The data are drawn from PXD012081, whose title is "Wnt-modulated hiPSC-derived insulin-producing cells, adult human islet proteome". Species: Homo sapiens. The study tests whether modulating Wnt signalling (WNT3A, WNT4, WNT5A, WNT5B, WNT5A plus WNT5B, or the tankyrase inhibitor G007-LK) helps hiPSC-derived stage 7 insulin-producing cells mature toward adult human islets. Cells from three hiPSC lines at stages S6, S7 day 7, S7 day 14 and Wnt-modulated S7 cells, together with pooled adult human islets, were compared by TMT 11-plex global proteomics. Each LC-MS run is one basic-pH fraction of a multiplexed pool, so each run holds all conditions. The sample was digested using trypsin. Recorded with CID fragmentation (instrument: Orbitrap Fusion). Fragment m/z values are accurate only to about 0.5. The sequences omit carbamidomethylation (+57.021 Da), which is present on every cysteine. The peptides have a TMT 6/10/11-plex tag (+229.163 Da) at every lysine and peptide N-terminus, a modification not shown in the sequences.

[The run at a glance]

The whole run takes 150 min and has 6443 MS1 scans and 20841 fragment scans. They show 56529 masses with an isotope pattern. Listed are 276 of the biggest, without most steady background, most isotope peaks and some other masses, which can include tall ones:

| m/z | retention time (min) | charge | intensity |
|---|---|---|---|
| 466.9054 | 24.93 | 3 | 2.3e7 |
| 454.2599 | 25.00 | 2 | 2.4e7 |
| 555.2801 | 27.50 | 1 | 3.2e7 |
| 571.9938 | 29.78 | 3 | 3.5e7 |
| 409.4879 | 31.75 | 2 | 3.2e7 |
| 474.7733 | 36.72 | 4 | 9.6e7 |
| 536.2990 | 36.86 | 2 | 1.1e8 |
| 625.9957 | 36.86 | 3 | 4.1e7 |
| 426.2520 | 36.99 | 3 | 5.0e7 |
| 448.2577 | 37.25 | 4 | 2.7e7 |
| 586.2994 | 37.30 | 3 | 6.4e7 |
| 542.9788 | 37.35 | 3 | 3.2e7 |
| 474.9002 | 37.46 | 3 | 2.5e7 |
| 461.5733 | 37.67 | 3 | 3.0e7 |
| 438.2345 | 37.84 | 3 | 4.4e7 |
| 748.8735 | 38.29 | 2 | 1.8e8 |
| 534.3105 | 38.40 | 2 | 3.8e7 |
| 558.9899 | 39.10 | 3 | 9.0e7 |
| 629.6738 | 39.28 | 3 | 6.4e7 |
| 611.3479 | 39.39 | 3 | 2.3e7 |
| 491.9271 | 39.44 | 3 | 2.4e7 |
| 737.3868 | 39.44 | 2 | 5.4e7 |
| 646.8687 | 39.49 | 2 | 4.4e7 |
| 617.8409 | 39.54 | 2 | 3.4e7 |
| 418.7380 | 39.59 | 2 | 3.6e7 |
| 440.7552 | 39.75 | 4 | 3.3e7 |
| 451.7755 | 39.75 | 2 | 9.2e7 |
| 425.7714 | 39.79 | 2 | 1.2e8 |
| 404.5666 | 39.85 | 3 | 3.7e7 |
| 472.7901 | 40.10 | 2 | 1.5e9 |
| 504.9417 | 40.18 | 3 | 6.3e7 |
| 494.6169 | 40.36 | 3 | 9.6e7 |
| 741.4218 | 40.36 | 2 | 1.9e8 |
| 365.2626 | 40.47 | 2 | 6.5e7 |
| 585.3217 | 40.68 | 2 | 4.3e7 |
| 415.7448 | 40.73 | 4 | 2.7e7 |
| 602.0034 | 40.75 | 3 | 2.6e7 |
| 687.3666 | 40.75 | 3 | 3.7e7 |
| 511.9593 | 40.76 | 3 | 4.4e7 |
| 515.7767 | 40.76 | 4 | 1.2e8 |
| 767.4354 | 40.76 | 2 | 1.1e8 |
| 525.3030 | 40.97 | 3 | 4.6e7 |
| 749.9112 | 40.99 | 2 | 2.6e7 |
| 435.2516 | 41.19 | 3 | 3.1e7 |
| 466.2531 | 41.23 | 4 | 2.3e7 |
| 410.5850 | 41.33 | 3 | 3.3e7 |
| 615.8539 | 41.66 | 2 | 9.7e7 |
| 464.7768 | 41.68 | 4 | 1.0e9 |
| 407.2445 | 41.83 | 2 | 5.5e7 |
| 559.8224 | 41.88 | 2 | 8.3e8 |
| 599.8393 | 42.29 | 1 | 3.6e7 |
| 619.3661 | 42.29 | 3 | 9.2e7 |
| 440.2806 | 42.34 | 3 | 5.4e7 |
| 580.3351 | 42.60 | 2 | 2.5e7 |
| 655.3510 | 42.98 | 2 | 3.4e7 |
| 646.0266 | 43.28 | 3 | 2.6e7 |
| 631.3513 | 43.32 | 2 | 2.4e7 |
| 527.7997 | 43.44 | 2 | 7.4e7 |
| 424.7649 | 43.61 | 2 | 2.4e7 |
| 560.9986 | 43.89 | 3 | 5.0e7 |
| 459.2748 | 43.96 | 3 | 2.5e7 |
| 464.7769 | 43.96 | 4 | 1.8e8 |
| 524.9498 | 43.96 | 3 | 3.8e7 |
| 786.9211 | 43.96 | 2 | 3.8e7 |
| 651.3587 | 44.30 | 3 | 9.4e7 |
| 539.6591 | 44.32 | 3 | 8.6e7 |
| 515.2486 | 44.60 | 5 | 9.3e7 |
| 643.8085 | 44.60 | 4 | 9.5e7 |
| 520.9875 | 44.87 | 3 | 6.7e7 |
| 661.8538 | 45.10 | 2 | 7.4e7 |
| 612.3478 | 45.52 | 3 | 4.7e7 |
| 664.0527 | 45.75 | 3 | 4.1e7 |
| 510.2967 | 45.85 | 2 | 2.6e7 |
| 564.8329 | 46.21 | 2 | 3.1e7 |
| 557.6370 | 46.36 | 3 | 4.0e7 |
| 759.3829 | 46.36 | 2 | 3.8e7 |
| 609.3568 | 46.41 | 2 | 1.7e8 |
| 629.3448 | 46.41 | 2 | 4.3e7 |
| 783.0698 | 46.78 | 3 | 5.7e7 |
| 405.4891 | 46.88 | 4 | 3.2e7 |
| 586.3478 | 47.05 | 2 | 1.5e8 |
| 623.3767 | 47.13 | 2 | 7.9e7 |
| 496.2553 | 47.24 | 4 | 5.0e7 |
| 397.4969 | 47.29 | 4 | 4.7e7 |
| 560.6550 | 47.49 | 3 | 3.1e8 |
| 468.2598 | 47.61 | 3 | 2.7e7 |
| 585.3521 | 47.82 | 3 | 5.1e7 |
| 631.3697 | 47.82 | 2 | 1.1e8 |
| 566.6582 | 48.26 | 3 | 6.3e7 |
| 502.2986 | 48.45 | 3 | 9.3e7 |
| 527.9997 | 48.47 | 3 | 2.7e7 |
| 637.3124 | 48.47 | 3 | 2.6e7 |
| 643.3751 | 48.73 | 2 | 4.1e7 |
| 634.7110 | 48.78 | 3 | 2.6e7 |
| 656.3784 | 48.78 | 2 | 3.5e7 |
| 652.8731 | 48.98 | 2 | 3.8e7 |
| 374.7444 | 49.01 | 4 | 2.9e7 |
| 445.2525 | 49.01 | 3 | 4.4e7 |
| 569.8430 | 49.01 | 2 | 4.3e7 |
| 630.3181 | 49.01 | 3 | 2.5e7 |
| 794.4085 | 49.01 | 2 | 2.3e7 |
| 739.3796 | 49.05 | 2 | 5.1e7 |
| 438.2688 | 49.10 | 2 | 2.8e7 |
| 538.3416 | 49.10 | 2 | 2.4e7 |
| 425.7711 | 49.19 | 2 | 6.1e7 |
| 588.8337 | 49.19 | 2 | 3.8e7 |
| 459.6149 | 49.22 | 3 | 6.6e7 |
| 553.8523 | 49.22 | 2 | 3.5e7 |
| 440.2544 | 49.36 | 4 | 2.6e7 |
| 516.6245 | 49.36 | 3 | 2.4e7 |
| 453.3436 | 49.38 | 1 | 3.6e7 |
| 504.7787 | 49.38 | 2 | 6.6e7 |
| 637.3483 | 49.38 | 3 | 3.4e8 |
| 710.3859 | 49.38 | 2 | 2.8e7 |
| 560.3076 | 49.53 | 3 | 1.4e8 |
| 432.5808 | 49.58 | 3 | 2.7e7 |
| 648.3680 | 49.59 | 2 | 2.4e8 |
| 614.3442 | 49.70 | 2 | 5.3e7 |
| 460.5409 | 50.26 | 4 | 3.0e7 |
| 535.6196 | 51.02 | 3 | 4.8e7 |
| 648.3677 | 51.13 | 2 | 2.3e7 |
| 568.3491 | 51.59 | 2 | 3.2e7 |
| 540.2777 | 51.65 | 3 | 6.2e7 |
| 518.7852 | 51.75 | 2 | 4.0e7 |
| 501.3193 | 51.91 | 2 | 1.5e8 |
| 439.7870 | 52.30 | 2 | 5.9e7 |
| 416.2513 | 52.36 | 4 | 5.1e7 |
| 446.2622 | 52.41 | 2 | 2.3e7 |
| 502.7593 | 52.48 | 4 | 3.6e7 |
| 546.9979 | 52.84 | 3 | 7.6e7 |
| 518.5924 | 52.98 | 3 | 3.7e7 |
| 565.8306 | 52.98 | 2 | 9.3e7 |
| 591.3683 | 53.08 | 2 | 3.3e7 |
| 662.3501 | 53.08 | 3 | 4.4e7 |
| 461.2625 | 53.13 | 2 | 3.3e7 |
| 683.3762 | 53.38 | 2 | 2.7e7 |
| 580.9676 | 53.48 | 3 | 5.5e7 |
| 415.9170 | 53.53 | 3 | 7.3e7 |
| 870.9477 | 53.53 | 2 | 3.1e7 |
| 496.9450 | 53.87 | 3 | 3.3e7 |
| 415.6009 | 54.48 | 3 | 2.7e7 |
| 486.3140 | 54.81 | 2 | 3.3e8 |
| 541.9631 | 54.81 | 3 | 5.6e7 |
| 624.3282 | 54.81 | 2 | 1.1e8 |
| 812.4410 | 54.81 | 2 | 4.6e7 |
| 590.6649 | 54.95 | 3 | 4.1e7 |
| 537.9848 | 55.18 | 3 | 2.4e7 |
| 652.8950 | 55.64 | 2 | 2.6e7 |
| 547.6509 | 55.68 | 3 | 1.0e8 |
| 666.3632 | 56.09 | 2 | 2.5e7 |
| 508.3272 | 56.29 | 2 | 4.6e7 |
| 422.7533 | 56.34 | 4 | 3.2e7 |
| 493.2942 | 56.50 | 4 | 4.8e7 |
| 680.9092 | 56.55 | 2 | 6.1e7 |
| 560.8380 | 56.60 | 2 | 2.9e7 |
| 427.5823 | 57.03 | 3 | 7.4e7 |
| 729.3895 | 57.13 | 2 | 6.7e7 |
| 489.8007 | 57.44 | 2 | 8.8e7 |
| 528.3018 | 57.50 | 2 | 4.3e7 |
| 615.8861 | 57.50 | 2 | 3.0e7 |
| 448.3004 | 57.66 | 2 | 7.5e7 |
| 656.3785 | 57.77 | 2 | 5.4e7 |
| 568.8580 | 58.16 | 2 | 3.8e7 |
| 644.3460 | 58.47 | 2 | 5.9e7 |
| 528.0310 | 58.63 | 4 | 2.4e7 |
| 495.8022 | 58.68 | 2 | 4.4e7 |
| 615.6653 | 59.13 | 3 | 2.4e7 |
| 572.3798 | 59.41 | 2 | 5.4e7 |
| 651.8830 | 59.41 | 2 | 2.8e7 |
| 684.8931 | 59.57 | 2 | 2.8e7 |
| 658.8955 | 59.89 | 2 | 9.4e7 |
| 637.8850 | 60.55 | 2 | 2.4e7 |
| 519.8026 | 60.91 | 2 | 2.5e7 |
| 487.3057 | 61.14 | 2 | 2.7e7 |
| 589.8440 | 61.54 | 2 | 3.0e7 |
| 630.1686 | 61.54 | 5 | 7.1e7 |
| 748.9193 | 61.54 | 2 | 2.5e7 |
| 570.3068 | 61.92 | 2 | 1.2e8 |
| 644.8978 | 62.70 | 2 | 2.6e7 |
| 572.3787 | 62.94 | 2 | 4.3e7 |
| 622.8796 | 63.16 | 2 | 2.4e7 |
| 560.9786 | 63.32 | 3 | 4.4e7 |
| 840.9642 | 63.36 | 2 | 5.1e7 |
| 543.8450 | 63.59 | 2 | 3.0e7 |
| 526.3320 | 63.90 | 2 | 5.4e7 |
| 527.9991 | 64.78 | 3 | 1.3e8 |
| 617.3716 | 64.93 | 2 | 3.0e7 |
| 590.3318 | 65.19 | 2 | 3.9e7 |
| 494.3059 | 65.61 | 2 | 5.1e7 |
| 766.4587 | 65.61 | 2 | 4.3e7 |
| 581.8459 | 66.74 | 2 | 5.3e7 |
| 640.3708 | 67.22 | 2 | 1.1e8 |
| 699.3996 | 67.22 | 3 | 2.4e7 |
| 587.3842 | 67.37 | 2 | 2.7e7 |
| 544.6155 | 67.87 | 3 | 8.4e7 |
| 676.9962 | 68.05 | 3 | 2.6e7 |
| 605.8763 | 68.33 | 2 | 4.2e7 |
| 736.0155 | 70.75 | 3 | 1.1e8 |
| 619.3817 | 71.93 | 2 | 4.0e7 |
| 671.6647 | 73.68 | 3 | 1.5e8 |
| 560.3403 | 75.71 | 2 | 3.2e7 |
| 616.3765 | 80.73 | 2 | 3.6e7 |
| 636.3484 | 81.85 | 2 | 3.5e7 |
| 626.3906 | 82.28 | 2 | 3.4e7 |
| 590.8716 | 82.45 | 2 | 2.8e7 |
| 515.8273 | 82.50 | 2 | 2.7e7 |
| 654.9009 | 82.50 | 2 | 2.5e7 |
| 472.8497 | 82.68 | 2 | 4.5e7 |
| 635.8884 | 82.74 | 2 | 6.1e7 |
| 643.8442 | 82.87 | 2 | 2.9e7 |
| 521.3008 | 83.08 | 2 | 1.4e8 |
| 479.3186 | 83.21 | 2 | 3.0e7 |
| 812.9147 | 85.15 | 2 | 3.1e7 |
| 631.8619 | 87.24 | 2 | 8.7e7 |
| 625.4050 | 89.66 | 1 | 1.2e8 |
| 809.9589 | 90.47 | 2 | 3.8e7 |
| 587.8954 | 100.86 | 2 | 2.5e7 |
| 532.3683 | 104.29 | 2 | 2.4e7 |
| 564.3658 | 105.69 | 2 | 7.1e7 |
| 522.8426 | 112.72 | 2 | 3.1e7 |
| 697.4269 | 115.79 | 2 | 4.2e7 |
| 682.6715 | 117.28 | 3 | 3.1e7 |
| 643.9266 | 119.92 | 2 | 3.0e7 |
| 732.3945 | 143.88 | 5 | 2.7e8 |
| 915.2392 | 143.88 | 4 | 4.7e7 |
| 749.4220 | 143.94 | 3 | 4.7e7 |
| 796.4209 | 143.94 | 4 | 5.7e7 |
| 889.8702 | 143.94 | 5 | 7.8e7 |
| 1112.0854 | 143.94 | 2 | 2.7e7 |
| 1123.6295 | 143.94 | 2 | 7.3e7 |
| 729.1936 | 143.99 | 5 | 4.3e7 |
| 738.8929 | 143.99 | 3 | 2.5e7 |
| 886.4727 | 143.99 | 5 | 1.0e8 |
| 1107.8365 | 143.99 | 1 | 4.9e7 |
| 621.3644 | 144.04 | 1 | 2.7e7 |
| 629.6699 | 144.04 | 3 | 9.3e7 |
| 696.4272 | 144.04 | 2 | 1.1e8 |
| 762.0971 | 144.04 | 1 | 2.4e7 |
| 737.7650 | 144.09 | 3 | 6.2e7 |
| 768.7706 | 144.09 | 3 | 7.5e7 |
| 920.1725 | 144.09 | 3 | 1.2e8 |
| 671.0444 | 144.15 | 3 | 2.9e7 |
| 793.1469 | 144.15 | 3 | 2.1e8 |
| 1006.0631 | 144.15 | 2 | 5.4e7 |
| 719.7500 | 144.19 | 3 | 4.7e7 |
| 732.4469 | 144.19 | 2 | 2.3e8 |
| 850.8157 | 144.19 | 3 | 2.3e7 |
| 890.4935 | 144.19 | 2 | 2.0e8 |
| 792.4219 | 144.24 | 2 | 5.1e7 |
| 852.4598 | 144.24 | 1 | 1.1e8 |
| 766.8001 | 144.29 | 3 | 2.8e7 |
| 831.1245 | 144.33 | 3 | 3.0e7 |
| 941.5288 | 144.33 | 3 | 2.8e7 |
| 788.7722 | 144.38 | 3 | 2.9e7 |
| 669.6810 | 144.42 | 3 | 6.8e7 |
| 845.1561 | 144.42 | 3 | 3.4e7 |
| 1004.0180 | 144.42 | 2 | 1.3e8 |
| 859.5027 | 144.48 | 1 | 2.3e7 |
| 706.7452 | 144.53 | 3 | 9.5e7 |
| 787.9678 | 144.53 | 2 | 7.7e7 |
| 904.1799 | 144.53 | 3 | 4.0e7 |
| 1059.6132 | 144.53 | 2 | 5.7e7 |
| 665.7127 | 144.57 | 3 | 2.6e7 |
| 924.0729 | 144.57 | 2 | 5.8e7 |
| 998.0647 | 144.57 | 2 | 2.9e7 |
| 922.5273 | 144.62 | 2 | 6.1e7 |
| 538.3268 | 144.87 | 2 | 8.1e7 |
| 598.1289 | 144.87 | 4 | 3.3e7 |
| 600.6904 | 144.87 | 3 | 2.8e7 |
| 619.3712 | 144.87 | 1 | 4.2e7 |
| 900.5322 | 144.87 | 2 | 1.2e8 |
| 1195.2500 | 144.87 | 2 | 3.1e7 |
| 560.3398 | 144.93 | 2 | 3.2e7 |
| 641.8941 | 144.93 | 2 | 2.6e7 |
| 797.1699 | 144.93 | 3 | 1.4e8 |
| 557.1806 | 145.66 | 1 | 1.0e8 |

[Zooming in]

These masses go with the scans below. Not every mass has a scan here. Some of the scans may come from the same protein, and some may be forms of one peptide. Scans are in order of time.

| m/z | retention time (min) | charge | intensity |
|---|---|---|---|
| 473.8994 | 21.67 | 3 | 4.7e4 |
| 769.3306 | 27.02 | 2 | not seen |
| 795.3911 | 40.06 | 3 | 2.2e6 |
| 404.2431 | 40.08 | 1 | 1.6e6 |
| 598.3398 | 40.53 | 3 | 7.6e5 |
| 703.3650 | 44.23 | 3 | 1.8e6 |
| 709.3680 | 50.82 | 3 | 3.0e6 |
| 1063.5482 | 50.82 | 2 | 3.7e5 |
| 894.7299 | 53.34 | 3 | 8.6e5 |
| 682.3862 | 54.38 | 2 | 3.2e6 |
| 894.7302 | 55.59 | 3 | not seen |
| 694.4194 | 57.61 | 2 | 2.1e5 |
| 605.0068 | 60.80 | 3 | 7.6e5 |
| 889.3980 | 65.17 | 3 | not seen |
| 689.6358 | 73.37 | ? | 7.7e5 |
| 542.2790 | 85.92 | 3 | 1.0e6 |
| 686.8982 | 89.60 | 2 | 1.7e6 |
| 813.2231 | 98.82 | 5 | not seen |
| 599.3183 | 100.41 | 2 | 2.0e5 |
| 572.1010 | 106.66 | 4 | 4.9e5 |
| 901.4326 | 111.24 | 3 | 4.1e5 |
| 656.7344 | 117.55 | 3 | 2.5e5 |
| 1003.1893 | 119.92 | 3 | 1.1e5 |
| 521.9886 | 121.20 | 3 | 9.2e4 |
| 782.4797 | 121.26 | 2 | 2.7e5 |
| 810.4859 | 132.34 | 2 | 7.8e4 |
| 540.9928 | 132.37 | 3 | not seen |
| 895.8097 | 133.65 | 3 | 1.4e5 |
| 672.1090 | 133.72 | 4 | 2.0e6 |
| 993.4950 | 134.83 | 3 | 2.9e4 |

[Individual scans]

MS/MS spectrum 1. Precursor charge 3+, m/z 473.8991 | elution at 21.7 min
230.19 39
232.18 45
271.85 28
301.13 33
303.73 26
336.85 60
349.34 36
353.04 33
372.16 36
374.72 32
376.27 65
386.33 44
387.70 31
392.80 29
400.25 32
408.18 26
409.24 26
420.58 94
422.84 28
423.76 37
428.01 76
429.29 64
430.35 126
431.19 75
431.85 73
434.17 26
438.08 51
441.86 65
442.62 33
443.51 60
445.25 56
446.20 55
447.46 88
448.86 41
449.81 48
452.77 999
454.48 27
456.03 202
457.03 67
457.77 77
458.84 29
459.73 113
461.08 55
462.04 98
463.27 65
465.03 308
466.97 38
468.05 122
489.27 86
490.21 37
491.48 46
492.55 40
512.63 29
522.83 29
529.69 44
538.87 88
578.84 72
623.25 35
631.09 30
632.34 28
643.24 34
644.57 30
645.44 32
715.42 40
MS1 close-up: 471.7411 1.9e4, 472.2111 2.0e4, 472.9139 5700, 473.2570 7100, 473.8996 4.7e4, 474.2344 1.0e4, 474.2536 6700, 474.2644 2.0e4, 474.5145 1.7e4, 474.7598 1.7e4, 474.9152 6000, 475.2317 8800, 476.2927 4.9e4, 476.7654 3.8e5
Best candidate: GWQAAAHM(ox)M(ox)R [90%]
Protein: Protein phosphatase 1 regulatory subunit 37 (PPP1R37, O75864)
Ion assignments: no ion series assigned

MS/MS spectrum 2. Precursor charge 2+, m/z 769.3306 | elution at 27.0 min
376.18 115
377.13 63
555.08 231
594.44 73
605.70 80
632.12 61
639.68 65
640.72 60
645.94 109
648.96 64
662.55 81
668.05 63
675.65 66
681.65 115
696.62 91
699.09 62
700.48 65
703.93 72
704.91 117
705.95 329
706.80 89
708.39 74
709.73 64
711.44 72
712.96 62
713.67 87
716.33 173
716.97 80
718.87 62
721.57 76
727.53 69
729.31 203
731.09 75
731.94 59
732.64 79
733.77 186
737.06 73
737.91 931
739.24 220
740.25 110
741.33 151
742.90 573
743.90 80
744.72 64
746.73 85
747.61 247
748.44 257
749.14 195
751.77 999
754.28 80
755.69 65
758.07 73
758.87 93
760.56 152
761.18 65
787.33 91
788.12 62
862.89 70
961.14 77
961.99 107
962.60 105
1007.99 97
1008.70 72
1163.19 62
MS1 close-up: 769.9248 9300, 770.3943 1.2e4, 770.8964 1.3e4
Best candidate: no reliable match

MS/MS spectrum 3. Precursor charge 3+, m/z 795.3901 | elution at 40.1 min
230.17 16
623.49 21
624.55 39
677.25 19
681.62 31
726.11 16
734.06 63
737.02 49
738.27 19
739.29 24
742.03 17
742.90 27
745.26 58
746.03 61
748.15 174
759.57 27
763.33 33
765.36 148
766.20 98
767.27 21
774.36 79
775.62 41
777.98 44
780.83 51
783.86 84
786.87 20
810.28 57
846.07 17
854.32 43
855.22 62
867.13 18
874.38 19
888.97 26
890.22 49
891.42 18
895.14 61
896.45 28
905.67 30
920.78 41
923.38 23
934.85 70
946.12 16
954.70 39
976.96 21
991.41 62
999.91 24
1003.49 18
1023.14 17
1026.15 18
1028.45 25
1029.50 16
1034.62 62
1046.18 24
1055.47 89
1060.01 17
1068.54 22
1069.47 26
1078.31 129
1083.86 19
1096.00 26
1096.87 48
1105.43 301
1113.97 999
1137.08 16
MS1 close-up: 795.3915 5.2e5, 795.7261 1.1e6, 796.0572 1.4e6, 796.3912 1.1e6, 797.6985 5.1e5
Best candidate: SCCEEQNKVNCLQTR [99%]
Protein: Afamin (AFM, P43652)
Ion assignments:
* 1105.43 = b14^2
* 748.15 = b4-18 or b8^2
* 1055.47 = b13^2
* 895.14 = b5
* 745.26 = y10^2
* 890.22 = y7
* 854.32 = b10^2

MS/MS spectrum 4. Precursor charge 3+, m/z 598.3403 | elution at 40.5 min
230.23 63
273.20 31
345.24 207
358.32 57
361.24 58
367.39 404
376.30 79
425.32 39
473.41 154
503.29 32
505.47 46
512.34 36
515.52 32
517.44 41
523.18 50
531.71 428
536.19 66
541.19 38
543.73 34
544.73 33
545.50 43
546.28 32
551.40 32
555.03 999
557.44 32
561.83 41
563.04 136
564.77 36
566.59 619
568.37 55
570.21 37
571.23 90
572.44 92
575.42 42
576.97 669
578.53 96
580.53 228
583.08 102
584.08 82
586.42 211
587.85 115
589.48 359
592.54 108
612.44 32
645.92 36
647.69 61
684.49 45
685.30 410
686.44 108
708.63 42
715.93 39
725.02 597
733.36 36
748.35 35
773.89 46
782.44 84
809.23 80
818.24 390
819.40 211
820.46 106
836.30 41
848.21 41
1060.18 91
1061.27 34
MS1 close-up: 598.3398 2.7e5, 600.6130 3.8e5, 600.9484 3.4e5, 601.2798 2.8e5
Best candidate: DPQDYPDKK [99%]
Protein: DNA polymerase alpha catalytic subunit (POLA1, P09884)
Ion assignments:
* 555.03 = y5^2
* 725.02 = y8^2
* 685.30 = b4
* 367.39 = y2^2
* 345.24 = b1
* 473.41 = y4^2 or b6^2
* 592.54 = parent-18^3
* 686.44 = b4+i
* 376.30 = y1
* 570.21 = b3
* 733.36 = y2
* 612.44 = y6^2

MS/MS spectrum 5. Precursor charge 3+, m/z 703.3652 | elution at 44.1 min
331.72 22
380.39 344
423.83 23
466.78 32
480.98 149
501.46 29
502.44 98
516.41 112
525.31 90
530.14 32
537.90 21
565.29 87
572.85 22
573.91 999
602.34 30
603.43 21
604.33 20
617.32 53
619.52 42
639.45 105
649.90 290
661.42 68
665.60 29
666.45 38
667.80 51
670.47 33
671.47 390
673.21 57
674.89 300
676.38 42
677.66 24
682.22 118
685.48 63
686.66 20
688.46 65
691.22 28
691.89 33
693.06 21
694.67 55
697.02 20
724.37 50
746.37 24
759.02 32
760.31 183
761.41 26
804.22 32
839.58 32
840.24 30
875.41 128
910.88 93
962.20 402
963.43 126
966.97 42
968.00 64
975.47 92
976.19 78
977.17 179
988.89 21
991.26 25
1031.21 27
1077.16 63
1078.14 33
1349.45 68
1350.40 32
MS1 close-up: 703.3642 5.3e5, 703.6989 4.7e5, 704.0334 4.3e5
Best candidate: KGDSNAN(deam)SDVCAAALR [98%]
Protein: Proline-, glutamic acid- and leucine-rich protein 1 (PELP1, Q8IZL8)
Ion assignments:
* 573.91 = b7^2
* 962.20 = y9
* 380.39 = b3^2
* 674.89 = b9^2
* 760.31 = y7
* 480.98 = b5^2
* 875.41 = y8 or b13^2
* 516.41 = b6^2
* 910.88 = b14^2
* 661.42 = y6
* 1349.45 = y13
* 617.32 = b8^2
* 804.22 = b11^2
* 1350.40 = y13+i
* 423.83 = b4^2

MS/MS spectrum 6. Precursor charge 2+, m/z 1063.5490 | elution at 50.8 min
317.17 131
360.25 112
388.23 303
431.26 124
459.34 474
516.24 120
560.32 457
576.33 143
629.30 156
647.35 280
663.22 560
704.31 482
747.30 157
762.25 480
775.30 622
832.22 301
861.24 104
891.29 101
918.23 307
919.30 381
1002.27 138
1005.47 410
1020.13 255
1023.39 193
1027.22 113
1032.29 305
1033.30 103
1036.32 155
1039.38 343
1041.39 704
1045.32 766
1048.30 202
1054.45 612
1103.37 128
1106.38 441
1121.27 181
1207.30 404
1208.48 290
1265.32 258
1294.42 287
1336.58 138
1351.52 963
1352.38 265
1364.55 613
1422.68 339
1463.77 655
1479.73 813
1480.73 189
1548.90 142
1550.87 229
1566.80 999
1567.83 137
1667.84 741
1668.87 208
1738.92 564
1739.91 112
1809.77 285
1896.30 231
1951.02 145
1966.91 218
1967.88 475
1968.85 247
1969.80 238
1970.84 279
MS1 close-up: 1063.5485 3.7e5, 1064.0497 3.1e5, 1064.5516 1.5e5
Best candidate: SAATSGAGSTTSGVVSGSLGSR [99%]
Protein: E3 ubiquitin-protein ligase HUWE1 (HUWE1, Q7Z6Z7)
Ion assignments:
* 1566.80 = y18
* 1351.52 = y15
* 1479.73 = y17
* 1667.84 = y19
* 1463.77 = b15
* 775.30 = b7
* 1364.55 = b14
* 1054.45 = parent-18^2
* 1738.92 = y20
* 663.22 = y7
* 704.31 = b6
* 762.25 = y8
* 459.34 = b3
* 560.32 = b4
* 1106.38 = y12
* 1005.47 = y11
* 1207.30 = y13
* 919.30 = b9
* 1422.68 = y16
* 918.23 = y10
* 388.23 = b2
* 832.22 = b8
* 1294.42 = y14
* 1809.77 = y21
* 647.35 = b5
* 1352.38 = y15+i
* 1265.32 = b13
* 1550.87 = b16
* 1668.87 = y19+i
* 1480.73 = y17+i
* 1121.27 = b11
* 747.30 = a7
* 629.30 = b5-18
* 576.33 = y6
* 1336.58 = a14
* 1002.27 = b10-18
* 1567.83 = y18+i
* 317.17 = b1
* 1103.37 = b11-18
* 431.26 = a3
* 360.25 = a2
* 1739.91 = y20+i
* 861.24 = y9
* 891.29 = a9

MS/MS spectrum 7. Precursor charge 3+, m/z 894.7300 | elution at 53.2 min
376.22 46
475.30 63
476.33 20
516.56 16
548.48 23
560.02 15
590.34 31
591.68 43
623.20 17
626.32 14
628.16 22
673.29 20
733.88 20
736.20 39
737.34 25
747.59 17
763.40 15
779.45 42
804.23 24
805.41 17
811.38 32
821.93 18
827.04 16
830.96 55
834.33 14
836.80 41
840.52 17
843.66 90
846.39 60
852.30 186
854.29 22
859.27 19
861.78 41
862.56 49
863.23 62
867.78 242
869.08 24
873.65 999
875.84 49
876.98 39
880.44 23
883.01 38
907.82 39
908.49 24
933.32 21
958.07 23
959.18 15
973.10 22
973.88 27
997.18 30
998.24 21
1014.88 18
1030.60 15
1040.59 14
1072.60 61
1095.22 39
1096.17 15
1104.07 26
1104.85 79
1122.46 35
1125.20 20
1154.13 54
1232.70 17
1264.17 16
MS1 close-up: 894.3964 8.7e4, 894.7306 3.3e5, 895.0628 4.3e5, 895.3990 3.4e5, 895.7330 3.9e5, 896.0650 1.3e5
Best candidate: TYEGMM(ox)HSSCQQEMM(ox)DVK [65%]; else TYEGM(ox)MHSSCQQEMM(ox)DVK [25%]; else TYEGMM(ox)HSSCQQEM(ox)MDVK [5%]
Localization is not certain.
Protein: Acyl-protein thioesterase 1 (LYPLA1, O75608)
Ion assignments for the leading candidate:
* 843.66 = b12^2
* 475.30 = y2
* 1154.13 = b17^2
* 376.22 = y1
* 779.45 = b11^2
* 907.82 = b13^2
* 811.38 = b5
* 590.34 = y3
* 476.33 = y2+i

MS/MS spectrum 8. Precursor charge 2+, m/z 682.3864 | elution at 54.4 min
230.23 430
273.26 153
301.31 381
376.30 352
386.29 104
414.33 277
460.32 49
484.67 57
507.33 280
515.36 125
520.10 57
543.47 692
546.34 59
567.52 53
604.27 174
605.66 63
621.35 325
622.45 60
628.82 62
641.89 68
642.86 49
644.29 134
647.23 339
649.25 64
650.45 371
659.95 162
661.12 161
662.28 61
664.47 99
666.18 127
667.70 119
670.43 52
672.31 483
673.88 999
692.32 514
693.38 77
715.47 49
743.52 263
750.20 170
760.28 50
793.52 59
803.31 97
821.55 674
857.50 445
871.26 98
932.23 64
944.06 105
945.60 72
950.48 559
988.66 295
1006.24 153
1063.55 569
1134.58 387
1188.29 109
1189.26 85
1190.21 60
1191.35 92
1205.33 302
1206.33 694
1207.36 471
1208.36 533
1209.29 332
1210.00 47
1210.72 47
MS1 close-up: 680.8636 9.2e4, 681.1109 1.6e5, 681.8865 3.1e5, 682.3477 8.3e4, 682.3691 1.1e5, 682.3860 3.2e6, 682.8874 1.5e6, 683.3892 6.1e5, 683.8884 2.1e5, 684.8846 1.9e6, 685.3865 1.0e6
Best candidate: ALEEANMK [99%]
Protein: Keratin, type I cytoskeletal 23 (KRT23, Q9C075) (or a close relative), a common contaminant
Ion assignments:
* 543.47 = b3
* 821.55 = y5
* 1063.55 = y7
* 950.48 = y6
* 692.32 = y4
* 672.31 = b4
* 857.50 = b6
* 301.31 = b1
* 376.30 = y1
* 621.35 = y3
* 988.66 = b7
* 507.33 = y2
* 414.33 = b2
* 743.52 = b5
* 604.27 = y3-17
* 273.26 = a1
* 515.36 = a3
* 386.29 = a2
* 803.31 = y5-18
* 693.38 = y4+i
* 622.45 = y3+i
* 715.47 = a5

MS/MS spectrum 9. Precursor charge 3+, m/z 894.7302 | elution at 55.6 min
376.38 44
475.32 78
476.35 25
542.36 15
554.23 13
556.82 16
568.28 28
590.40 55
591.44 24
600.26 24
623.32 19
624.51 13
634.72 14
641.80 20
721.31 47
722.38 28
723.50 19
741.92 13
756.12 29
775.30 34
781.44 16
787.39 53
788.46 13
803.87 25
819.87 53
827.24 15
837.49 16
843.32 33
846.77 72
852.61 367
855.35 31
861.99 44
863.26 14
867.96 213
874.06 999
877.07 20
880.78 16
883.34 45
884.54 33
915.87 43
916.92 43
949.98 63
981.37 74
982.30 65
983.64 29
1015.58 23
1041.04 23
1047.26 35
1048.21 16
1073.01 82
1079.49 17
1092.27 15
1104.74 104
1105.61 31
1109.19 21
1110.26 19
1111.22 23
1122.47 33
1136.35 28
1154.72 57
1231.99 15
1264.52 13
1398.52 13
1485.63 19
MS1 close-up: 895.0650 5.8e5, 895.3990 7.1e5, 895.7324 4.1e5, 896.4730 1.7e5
Best candidate: TYEGM(ox)M(ox)HSSCQQEMMDVK [98%]
Protein: Acyl-protein thioesterase 1 (LYPLA1, O75608)
Ion assignments:
* 852.61 = y5
* 1104.74 = b16^2
* 475.32 = y2
* 590.40 = y3
* 787.39 = b11^2
* 721.31 = y4
* 376.38 = y1
* 915.87 = b13^2
* 1047.26 = b15^2
* 722.38 = y4+i
* 591.44 = y3+i

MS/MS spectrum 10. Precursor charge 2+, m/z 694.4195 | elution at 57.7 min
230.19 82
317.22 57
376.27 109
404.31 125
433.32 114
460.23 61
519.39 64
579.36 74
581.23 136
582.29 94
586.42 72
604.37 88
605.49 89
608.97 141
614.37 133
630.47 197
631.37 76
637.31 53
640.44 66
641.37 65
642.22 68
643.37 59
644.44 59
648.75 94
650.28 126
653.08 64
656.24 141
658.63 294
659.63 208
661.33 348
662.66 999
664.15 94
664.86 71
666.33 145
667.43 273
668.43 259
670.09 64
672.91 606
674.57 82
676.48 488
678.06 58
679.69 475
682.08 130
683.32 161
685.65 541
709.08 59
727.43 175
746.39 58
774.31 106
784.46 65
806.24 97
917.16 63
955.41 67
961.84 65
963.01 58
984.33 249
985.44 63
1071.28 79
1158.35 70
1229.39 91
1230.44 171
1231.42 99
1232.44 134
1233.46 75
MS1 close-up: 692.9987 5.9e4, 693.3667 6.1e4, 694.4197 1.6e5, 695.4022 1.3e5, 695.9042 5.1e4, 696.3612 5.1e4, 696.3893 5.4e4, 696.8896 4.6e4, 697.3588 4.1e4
Best candidate: SSPLLGGNGK [99%]
Protein: Keratin, type I cytoskeletal 23 (KRT23, Q9C075) (or a close relative), a common contaminant
Ion assignments:
* 685.65 = parent-18^2
* 661.33 = y5
* 727.43 = b5
* 614.37 = b4
* 404.31 = b2
* 433.32 = y2
* 376.27 = y1 or a2
* 774.31 = y6
* 604.37 = y4
* 955.41 = b8
* 784.46 = b6
* 644.44 = y5-17
* 317.22 = b1

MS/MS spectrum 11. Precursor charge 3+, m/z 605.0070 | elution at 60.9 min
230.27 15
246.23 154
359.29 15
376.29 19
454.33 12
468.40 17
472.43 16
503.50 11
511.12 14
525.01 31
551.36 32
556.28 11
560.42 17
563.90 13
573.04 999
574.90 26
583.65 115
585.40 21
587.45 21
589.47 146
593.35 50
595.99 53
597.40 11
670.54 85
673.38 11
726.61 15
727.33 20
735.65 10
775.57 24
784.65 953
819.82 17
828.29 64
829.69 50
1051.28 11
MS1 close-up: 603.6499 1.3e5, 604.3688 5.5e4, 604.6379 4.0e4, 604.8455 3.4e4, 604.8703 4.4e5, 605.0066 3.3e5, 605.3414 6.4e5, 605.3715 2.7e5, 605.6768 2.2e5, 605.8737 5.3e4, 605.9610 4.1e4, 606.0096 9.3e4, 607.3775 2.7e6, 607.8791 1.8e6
Best candidate: KTSCLQYLDAR [99%]
Protein: Protein phosphatase 1 regulatory subunit 37 (PPP1R37, O75864)
Ion assignments:
* 784.65 = b9^2
* 246.23 = y2
* 670.54 = b7^2 or b2-18
* 525.01 = b5^2
* 775.57 = b3
* 587.45 = b1
* 727.33 = b8^2

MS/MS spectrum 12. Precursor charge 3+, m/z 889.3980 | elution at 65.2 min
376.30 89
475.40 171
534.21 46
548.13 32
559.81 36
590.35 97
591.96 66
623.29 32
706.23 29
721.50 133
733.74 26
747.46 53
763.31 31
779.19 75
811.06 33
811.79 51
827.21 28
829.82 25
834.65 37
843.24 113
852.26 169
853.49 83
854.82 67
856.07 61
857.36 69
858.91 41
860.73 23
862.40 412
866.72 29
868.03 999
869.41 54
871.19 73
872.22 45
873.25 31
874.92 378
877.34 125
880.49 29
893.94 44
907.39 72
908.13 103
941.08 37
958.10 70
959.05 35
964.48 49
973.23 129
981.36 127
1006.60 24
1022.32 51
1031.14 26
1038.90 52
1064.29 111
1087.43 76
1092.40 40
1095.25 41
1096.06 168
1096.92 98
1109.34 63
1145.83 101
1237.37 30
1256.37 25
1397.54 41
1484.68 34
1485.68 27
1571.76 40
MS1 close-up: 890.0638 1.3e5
Against scan 9, the neutral mass is about 16.00 Da lighter. The peaks in common include scan 9's y1, y2, y3, y4 and y5. Shifted by that mass, divided by the ion's charge: scan 9's b13^2 to 908.13, b15^2 to 1038.90.
Best candidate: TYEGM(ox)MHSSCQQEMMDVK [65%]; else TYEGMM(ox)HSSCQQEMMDVK [30%]
Localization is not certain.
Protein: Acyl-protein thioesterase 1 (LYPLA1, O75608)
Ion assignments for the leading candidate:
* 475.40 = y2
* 852.26 = y5
* 721.50 = y4
* 973.23 = b14^2
* 981.36 = y6
* 843.24 = b12^2
* 908.13 = b13^2
* 1145.83 = b17^2
* 590.35 = y3
* 376.30 = y1
* 854.82 = y12^2
* 591.96 = b8^2
* 1038.90 = b15^2
* 1022.32 = y15^2
* 1397.54 = y9
* 1571.76 = y11
* 1484.68 = y10
* 623.29 = b3
* 1485.68 = y10+i

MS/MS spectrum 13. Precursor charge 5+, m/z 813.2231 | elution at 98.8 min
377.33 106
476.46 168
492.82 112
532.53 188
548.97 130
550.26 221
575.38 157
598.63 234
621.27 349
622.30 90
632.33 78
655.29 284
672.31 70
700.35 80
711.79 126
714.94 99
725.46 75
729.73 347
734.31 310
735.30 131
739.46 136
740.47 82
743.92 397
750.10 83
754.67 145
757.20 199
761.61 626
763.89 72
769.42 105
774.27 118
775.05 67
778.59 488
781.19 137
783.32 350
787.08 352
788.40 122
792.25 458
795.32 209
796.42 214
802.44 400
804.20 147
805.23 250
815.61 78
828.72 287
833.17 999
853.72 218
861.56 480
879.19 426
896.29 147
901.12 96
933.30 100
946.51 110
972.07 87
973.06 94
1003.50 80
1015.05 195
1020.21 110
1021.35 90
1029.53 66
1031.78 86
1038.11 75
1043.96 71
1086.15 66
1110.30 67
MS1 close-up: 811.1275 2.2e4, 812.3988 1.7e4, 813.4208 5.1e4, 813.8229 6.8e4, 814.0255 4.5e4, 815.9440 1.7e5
Best candidate: KNNPAIVIIGNNGQIHYDHQNDGASQALASCQR [99%]
Protein: Protein ERGIC-53 (LMAN1, P49257)
Ion assignments:
* 879.19 = y16^2
* 621.27 = y5
* 734.31 = y6
* 805.23 = y7
* 598.63 = b7^2
* 550.26 = y4
* 735.30 = y6+i
* 548.97 = b6^2
* 711.79 = b9^2
* 946.51 = b14^2
* 933.30 = y8
* 714.94 = b16^3
* 622.30 = y5+i
* 632.33 = y12^2
* 815.61 = b3
* 1043.96 = b25^3
* 1110.30 = b27^3
* 1086.15 = y19^2
* 1029.53 = y18^2

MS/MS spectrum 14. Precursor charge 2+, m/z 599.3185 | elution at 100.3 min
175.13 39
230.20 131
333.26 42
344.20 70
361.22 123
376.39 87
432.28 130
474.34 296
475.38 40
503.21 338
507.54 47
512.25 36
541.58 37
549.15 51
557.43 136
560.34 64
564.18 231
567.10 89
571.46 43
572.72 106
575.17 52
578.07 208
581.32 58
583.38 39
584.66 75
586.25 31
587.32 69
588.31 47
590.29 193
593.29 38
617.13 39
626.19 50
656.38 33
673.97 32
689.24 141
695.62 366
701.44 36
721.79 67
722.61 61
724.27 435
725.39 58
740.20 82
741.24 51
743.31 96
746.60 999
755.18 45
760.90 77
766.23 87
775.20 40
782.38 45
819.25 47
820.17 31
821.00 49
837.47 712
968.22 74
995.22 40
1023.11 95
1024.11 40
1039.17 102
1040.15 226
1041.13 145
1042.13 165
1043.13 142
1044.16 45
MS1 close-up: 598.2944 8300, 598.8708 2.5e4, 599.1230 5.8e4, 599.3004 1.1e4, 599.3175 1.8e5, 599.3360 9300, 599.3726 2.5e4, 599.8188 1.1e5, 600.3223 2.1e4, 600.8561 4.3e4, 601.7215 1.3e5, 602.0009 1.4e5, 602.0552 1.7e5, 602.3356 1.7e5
Best candidate: MAYELWR [90%]
Protein: Vacuolar protein sorting-associated protein 33B (VPS33B, Q9H267)
Ion assignments:
* 837.47 = y6
* 724.27 = b4
* 474.34 = y3
* 590.29 = parent-18^2
* 432.28 = b2
* 361.22 = y2 or b1
* 344.20 = y2-17
* 725.39 = b4+i
* 333.26 = a1
* 475.38 = y3+i
* 175.13 = y1
* 586.25 = y4-17

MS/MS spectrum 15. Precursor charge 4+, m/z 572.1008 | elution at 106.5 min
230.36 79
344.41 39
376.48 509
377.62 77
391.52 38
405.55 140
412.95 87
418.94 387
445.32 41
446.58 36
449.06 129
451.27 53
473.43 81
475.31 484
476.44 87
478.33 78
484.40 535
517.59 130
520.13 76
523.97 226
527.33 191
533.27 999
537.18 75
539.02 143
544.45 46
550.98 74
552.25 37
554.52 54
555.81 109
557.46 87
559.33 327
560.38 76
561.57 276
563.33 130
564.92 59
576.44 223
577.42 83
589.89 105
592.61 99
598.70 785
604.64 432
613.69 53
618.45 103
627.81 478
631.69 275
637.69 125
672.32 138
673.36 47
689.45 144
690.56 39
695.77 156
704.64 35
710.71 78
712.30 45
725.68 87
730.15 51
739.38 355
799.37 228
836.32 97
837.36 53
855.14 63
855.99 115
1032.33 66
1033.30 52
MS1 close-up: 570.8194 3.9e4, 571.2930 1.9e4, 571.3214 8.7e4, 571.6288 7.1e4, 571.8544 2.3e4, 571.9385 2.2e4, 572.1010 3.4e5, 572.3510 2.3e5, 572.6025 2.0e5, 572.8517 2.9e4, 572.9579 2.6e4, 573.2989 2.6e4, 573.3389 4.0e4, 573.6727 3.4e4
Best candidate: EAEIHSKPVFITVK [99%]
Protein: Prostaglandin F2 receptor negative regulator (PTGFRN, Q9P2B2)
Ion assignments:
* 533.27 = b10^3
* 484.40 = b9^3
* 376.48 = y1
* 475.31 = y2
* 627.81 = b7^2
* 604.64 = b12^3
* 418.94 = y5^2 or b7^3
* 739.38 = y9^2
* 559.33 = b3
* 576.44 = y3
* 695.77 = y8^2
* 689.45 = y4
* 539.02 = y10^3
* 405.55 = b5^2
* 672.32 = b4
* 449.06 = b6^2
* 855.99 = b11^2
* 618.45 = b7-18^2
* 725.68 = b9^2
* 476.44 = y2+i
* 577.42 = y3+i
* 377.62 = y1+i
* 560.38 = b3+i
* 673.36 = b4+i
* 690.56 = y4+i

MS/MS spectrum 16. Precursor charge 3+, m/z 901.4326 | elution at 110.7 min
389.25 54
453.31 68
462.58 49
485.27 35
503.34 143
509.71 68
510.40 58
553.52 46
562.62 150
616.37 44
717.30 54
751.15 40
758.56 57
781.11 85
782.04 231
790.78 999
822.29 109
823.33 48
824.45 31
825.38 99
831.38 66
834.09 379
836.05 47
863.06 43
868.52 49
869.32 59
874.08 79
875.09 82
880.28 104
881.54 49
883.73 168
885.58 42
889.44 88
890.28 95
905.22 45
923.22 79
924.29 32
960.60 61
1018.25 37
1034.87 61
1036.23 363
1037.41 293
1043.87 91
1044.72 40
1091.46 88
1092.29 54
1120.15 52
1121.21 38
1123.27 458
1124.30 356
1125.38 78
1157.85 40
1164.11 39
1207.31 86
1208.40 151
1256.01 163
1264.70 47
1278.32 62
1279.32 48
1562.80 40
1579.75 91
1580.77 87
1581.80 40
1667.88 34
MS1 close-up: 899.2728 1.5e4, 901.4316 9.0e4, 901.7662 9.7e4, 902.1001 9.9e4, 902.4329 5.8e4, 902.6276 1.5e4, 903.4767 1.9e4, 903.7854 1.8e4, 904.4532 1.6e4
Best candidate: TCM(ox)IATISPGM(ox)ASCENTLNTLR [99%]
Protein: Kinesin-like protein KIF2A (KIF2A, O00139)
Ion assignments:
* 790.78 = y14^2
* 1123.27 = b8
* 834.09 = y15^2
* 1036.23 = b7
* 1124.30 = b8+i
* 1037.41 = b7+i
* 1256.01 = b21-18^2 or b21-17^2
* 1208.40 = b20^2
* 503.34 = y4
* 822.29 = b5
* 890.28 = y16^2
* 1043.87 = b17^2
* 1579.75 = y14
* 1091.46 = b18-18^2
* 1580.77 = y14+i
* 1207.31 = y10
* 781.11 = y14-18^2
* 923.22 = b6
* 831.38 = y7
* 1278.32 = y11
* 1034.87 = b17-18^2
* 717.30 = y6
* 1120.15 = y9
* 1279.32 = y11+i
* 823.33 = b5+i
* 905.22 = b6-18
* 616.37 = y5
* 751.15 = b4
* 1121.21 = y9+i
* 1018.25 = b7-18
* 924.29 = b6+i

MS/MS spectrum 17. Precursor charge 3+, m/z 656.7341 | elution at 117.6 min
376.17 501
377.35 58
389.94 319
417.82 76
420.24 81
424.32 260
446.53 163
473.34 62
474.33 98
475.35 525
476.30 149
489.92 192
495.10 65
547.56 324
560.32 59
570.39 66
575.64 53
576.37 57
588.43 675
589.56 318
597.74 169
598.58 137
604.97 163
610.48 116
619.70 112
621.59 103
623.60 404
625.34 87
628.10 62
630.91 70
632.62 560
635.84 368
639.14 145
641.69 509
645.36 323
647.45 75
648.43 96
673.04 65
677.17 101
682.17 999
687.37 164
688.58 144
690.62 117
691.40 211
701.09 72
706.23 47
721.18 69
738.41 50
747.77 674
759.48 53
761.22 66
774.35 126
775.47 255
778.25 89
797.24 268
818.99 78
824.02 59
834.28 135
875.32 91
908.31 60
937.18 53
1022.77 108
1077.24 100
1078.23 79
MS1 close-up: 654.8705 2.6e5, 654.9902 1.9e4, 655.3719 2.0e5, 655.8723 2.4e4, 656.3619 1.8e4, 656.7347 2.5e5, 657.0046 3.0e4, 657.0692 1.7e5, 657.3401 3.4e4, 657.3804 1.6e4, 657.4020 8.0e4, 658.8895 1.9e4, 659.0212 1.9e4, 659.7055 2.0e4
Best candidate: VLQAHISDTSVIVK [99%]
Protein: Keratin, type II cuticular Hb5 (KRT85, P78386) (or a close relative), a common contaminant
Ion assignments:
* 588.43 = y3
* 747.77 = b12^2
* 475.35 = y2
* 641.69 = b10^2
* 376.17 = y1
* 547.56 = b8^2 or y13^3
* 389.94 = b5^2
* 589.56 = y3+i
* 797.24 = b13^2
* 424.32 = b2-18
* 489.92 = b7^2
* 597.74 = b9^2
* 687.37 = y4
* 446.53 = b6^2
* 476.30 = y2+i
* 774.35 = y5
* 377.35 = y1+i

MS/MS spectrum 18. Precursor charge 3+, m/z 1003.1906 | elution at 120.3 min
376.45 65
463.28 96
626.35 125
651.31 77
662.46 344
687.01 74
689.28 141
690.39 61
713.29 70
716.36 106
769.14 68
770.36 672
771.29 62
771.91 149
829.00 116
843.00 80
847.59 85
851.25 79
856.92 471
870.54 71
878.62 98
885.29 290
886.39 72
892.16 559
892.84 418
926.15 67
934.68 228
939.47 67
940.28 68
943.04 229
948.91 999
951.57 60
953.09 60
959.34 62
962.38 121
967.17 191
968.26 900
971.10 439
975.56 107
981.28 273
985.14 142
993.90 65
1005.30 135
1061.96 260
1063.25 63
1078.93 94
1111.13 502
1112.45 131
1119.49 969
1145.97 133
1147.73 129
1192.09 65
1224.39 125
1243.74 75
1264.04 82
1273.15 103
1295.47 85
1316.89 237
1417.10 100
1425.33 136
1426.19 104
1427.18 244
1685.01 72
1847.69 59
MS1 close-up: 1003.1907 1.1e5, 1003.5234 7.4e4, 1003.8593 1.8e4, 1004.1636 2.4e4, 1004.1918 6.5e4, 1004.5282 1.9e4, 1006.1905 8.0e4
Best candidate: YEEAEKDCTQAILLDGSYSK [99%]
Protein: RNA polymerase II-associated protein 3 (RPAP3, Q9H6T3)
Ion assignments:
* 948.91 = b12^2
* 1119.49 = b15^2
* 770.36 = y5
* 892.16 = b11^2
* 856.92 = b10^2
* 662.46 = b7^2
* 885.29 = y6
* 981.28 = y7-17
* 1061.96 = b14^2
* 1316.89 = b19^2
* 1005.30 = b13^2
* 1147.73 = b16^2
* 626.35 = y3
* 1224.39 = y9
* 1273.15 = b18^2
* 463.28 = y2
* 1078.93 = y15^2
* 1295.47 = y10 or a7
* 1264.04 = b18-18^2
* 843.00 = y13^2
* 851.25 = b5
* 651.31 = b3
* 1243.74 = y18^2
* 886.39 = y6+i
* 713.29 = y4
* 1192.09 = b17^2
* 771.29 = y5+i

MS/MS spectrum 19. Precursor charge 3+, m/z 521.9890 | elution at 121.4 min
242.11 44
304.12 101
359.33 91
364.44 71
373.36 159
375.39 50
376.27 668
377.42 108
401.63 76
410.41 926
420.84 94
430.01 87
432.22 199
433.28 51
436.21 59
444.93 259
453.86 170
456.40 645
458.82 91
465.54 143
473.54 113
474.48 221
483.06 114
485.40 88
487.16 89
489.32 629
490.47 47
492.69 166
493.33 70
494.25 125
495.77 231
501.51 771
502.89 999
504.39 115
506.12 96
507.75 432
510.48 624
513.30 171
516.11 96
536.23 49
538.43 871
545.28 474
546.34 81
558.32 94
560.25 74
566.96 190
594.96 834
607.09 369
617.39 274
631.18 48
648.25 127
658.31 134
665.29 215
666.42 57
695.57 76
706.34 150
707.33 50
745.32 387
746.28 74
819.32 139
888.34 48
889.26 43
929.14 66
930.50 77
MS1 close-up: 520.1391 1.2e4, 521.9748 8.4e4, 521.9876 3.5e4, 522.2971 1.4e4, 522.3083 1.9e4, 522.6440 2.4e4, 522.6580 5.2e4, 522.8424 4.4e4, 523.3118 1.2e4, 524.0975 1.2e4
Best candidate: AEIYLQGALK [99%]
Protein: Trafficking protein particle complex subunit 10 (TRAPPC10, P48553)
Ion assignments:
* 502.89 = b7^2
* 410.41 = b5^2
* 538.43 = b8^2
* 594.96 = b9^2
* 376.27 = y1
* 489.32 = y2
* 745.32 = y5
* 617.39 = y4
* 474.48 = b6^2
* 373.36 = y5^2
* 706.34 = b4
* 819.32 = b5
* 377.42 = y1+i
* 516.11 = parent-18^3
* 430.01 = y6^2
* 930.50 = b6-17
* 746.28 = y5+i
* 560.25 = y3
* 707.33 = b4+i
* 490.47 = y2+i

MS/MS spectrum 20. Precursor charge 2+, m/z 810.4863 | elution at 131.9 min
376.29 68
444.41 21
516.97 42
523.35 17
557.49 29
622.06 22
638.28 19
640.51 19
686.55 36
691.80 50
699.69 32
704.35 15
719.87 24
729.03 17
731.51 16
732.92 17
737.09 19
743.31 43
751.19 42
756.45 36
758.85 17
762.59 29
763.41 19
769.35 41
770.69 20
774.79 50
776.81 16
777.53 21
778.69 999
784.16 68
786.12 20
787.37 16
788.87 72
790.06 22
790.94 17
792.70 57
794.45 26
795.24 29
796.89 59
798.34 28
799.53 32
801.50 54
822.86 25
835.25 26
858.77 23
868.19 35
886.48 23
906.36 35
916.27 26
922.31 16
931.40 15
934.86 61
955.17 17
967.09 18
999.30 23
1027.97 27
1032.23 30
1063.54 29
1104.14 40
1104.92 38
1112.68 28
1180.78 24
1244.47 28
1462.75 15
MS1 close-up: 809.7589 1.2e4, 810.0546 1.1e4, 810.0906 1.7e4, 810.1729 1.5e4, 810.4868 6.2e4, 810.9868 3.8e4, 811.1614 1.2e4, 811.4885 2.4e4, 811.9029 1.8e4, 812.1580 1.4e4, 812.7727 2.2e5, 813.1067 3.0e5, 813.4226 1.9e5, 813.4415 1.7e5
Best candidate: TILM(ox)CGPLIK [90%]
Protein: Proline-, glutamic acid- and leucine-rich protein 1 (PELP1, Q8IZL8)
Ion assignments:
* 376.29 = y1
* 801.50 = parent-18^2
* 756.45 = y5
* 686.55 = b4-18
* 1063.54 = y7
* 557.49 = b3
* 444.41 = b2

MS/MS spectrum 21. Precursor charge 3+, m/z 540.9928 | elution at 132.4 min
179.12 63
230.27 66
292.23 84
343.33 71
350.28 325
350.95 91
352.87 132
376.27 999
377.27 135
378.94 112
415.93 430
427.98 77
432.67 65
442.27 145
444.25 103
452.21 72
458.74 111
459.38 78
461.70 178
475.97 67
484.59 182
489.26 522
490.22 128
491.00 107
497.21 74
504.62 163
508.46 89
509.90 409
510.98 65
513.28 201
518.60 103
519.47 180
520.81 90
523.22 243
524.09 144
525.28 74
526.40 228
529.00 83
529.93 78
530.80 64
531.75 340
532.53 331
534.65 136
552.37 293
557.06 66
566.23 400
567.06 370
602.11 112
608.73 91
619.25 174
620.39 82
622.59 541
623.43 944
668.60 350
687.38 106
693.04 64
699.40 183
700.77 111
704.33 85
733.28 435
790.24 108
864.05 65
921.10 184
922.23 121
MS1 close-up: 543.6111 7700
Best candidate: TILM(ox)CGPLIK with an M+1 precursor [99%]
Protein: Proline-, glutamic acid- and leucine-rich protein 1 (PELP1, Q8IZL8)
Ion assignments:
* 376.27 = y1
* 622.59 = b9^2
* 489.26 = y2
* 509.90 = b7^2
* 566.23 = b8^2
* 350.28 = y4^2
* 699.40 = y4
* 461.70 = b6^2
* 534.65 = parent-18^3
* 377.27 = y1+i
* 490.22 = y2+i
* 378.94 = y5^2
* 458.74 = y6^2
* 444.25 = b2
* 704.33 = b4
* 452.21 = b6-18^2
* 432.67 = b5^2

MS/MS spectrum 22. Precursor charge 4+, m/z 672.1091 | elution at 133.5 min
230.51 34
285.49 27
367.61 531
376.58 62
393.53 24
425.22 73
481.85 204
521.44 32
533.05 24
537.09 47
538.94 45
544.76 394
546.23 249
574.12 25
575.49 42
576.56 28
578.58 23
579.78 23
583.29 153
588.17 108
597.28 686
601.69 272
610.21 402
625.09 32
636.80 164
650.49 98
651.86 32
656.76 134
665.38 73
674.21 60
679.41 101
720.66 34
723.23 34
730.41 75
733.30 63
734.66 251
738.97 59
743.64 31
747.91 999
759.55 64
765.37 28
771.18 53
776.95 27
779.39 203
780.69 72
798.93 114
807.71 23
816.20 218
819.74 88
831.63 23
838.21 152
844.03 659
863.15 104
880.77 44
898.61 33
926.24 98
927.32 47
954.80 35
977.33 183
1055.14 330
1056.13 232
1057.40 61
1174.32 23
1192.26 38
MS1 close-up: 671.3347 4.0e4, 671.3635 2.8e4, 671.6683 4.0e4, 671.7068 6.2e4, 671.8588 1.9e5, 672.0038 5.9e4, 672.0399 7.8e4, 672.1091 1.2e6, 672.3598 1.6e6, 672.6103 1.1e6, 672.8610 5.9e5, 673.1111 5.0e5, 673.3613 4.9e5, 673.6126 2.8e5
Best candidate: YQEEFEHFQQELDKK [99%]
Protein: Protein ERGIC-53 (LMAN1, P49257)
Ion assignments:
* 747.91 = y8^2
* 367.61 = y2^2
* 610.21 = y6^2
* 544.76 = y9^3
* 1055.14 = b6
* 734.66 = b9^2
* 546.23 = y5^2
* 1056.13 = b6+i
* 816.20 = y9^2
* 779.39 = b4
* 977.33 = b13^2
* 588.17 = b7-17^2 or b7-18^2
* 863.15 = b11^2
* 679.41 = y12^3
* 650.49 = b3
* 926.24 = b5
* 927.32 = b5+i

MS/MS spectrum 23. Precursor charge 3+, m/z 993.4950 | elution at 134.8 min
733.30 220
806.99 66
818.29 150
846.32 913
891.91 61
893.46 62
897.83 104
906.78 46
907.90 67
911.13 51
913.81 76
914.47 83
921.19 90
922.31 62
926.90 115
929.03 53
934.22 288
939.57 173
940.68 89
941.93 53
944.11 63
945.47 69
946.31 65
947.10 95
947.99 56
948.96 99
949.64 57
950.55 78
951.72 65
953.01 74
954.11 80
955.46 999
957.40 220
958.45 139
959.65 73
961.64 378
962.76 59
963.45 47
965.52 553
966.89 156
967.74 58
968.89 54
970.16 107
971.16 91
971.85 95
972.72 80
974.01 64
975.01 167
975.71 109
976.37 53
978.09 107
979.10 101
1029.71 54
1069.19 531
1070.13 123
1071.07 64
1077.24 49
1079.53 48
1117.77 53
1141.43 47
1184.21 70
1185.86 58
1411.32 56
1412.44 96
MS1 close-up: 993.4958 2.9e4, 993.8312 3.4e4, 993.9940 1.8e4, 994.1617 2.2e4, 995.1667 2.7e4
Best candidate: unidentified

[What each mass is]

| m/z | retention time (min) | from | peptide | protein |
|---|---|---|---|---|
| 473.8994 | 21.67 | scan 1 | GWQAAAHM(ox)M(ox)R | PPP1R37 |
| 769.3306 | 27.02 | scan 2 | unknown | - |
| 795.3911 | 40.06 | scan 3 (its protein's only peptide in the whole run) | SCCEEQNKVNCLQTR | AFM (rests on one peptide) |
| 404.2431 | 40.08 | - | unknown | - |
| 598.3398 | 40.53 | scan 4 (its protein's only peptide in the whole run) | DPQDYPDKK | POLA1 (rests on one peptide) |
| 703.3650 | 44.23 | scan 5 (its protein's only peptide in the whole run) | KGDSNAN(deam)SDVCAAALR | PELP1 (rests on one peptide) |
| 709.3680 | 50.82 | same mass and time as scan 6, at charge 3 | SAATSGAGSTTSGVVSGSLGSR | HUWE1 |
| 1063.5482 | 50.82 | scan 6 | SAATSGAGSTTSGVVSGSLGSR | HUWE1 |
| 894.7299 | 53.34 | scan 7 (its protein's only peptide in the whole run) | TYEGMM(ox)HSSCQQEMM(ox)DVK (site uncertain) | LYPLA1 (rests on one peptide) |
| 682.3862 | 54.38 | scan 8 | ALEEANMK | KRT23 (or a close relative), a contaminant |
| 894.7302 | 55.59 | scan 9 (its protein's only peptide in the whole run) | TYEGM(ox)M(ox)HSSCQQEMMDVK | LYPLA1 (rests on one peptide) |
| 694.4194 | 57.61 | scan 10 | SSPLLGGNGK | KRT23 (or a close relative), a contaminant |
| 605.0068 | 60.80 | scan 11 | KTSCLQYLDAR | PPP1R37 |
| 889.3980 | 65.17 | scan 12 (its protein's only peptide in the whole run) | TYEGM(ox)MHSSCQQEMMDVK (site uncertain) | LYPLA1 (rests on one peptide) |
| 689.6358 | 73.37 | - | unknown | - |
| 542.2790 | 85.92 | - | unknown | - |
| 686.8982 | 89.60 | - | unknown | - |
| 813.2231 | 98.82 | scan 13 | KNNPAIVIIGNNGQIHYDHQNDGASQALASCQR | LMAN1 |
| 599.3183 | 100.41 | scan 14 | MAYELWR | VPS33B |
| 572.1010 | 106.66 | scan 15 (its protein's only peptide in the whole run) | EAEIHSKPVFITVK | PTGFRN (rests on one peptide) |
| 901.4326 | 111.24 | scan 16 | TCM(ox)IATISPGM(ox)ASCENTLNTLR | KIF2A |
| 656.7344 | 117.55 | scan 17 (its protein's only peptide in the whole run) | VLQAHISDTSVIVK | KRT85 (or a close relative), a contaminant (rests on one peptide) |
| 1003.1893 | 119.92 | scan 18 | YEEAEKDCTQAILLDGSYSK | RPAP3 |
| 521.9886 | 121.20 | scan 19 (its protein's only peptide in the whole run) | AEIYLQGALK | TRAPPC10 (rests on one peptide) |
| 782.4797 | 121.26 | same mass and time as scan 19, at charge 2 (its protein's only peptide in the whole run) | AEIYLQGALK | TRAPPC10 (rests on one peptide) |
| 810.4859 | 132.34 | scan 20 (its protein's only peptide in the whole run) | TILM(ox)CGPLIK | PELP1 (rests on one peptide) |
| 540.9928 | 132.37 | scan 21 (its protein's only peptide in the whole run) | TILM(ox)CGPLIK with an M+1 precursor | PELP1 (rests on one peptide) |
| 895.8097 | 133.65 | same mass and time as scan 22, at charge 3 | YQEEFEHFQQELDKK | LMAN1 |
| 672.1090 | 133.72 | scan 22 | YQEEFEHFQQELDKK | LMAN1 |
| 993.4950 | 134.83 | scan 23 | unknown | - |

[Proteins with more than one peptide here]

- Scans 1 and 11: 2 peptides of Protein phosphatase 1 regulatory subunit 37 (PPP1R37, O75864). These scans cover residues 179-199 of its 691 residues.
- Scans 5, 20 and 21: 2 peptides of Proline-, glutamic acid- and leucine-rich protein 1 (PELP1, Q8IZL8). These scans cover residues 512-527 and 532-541 of its 1130 residues.
- Scans 8 and 10: 2 peptides of Keratin, type I cytoskeletal 23 (KRT23, Q9C075), a common contaminant. These scans cover residues 64-73 and 92-99 of its 422 residues.
- Scans 13 and 22: 2 peptides of Protein ERGIC-53 (LMAN1, P49257). These scans cover residues 160-192 and 289-303 of its 510 residues.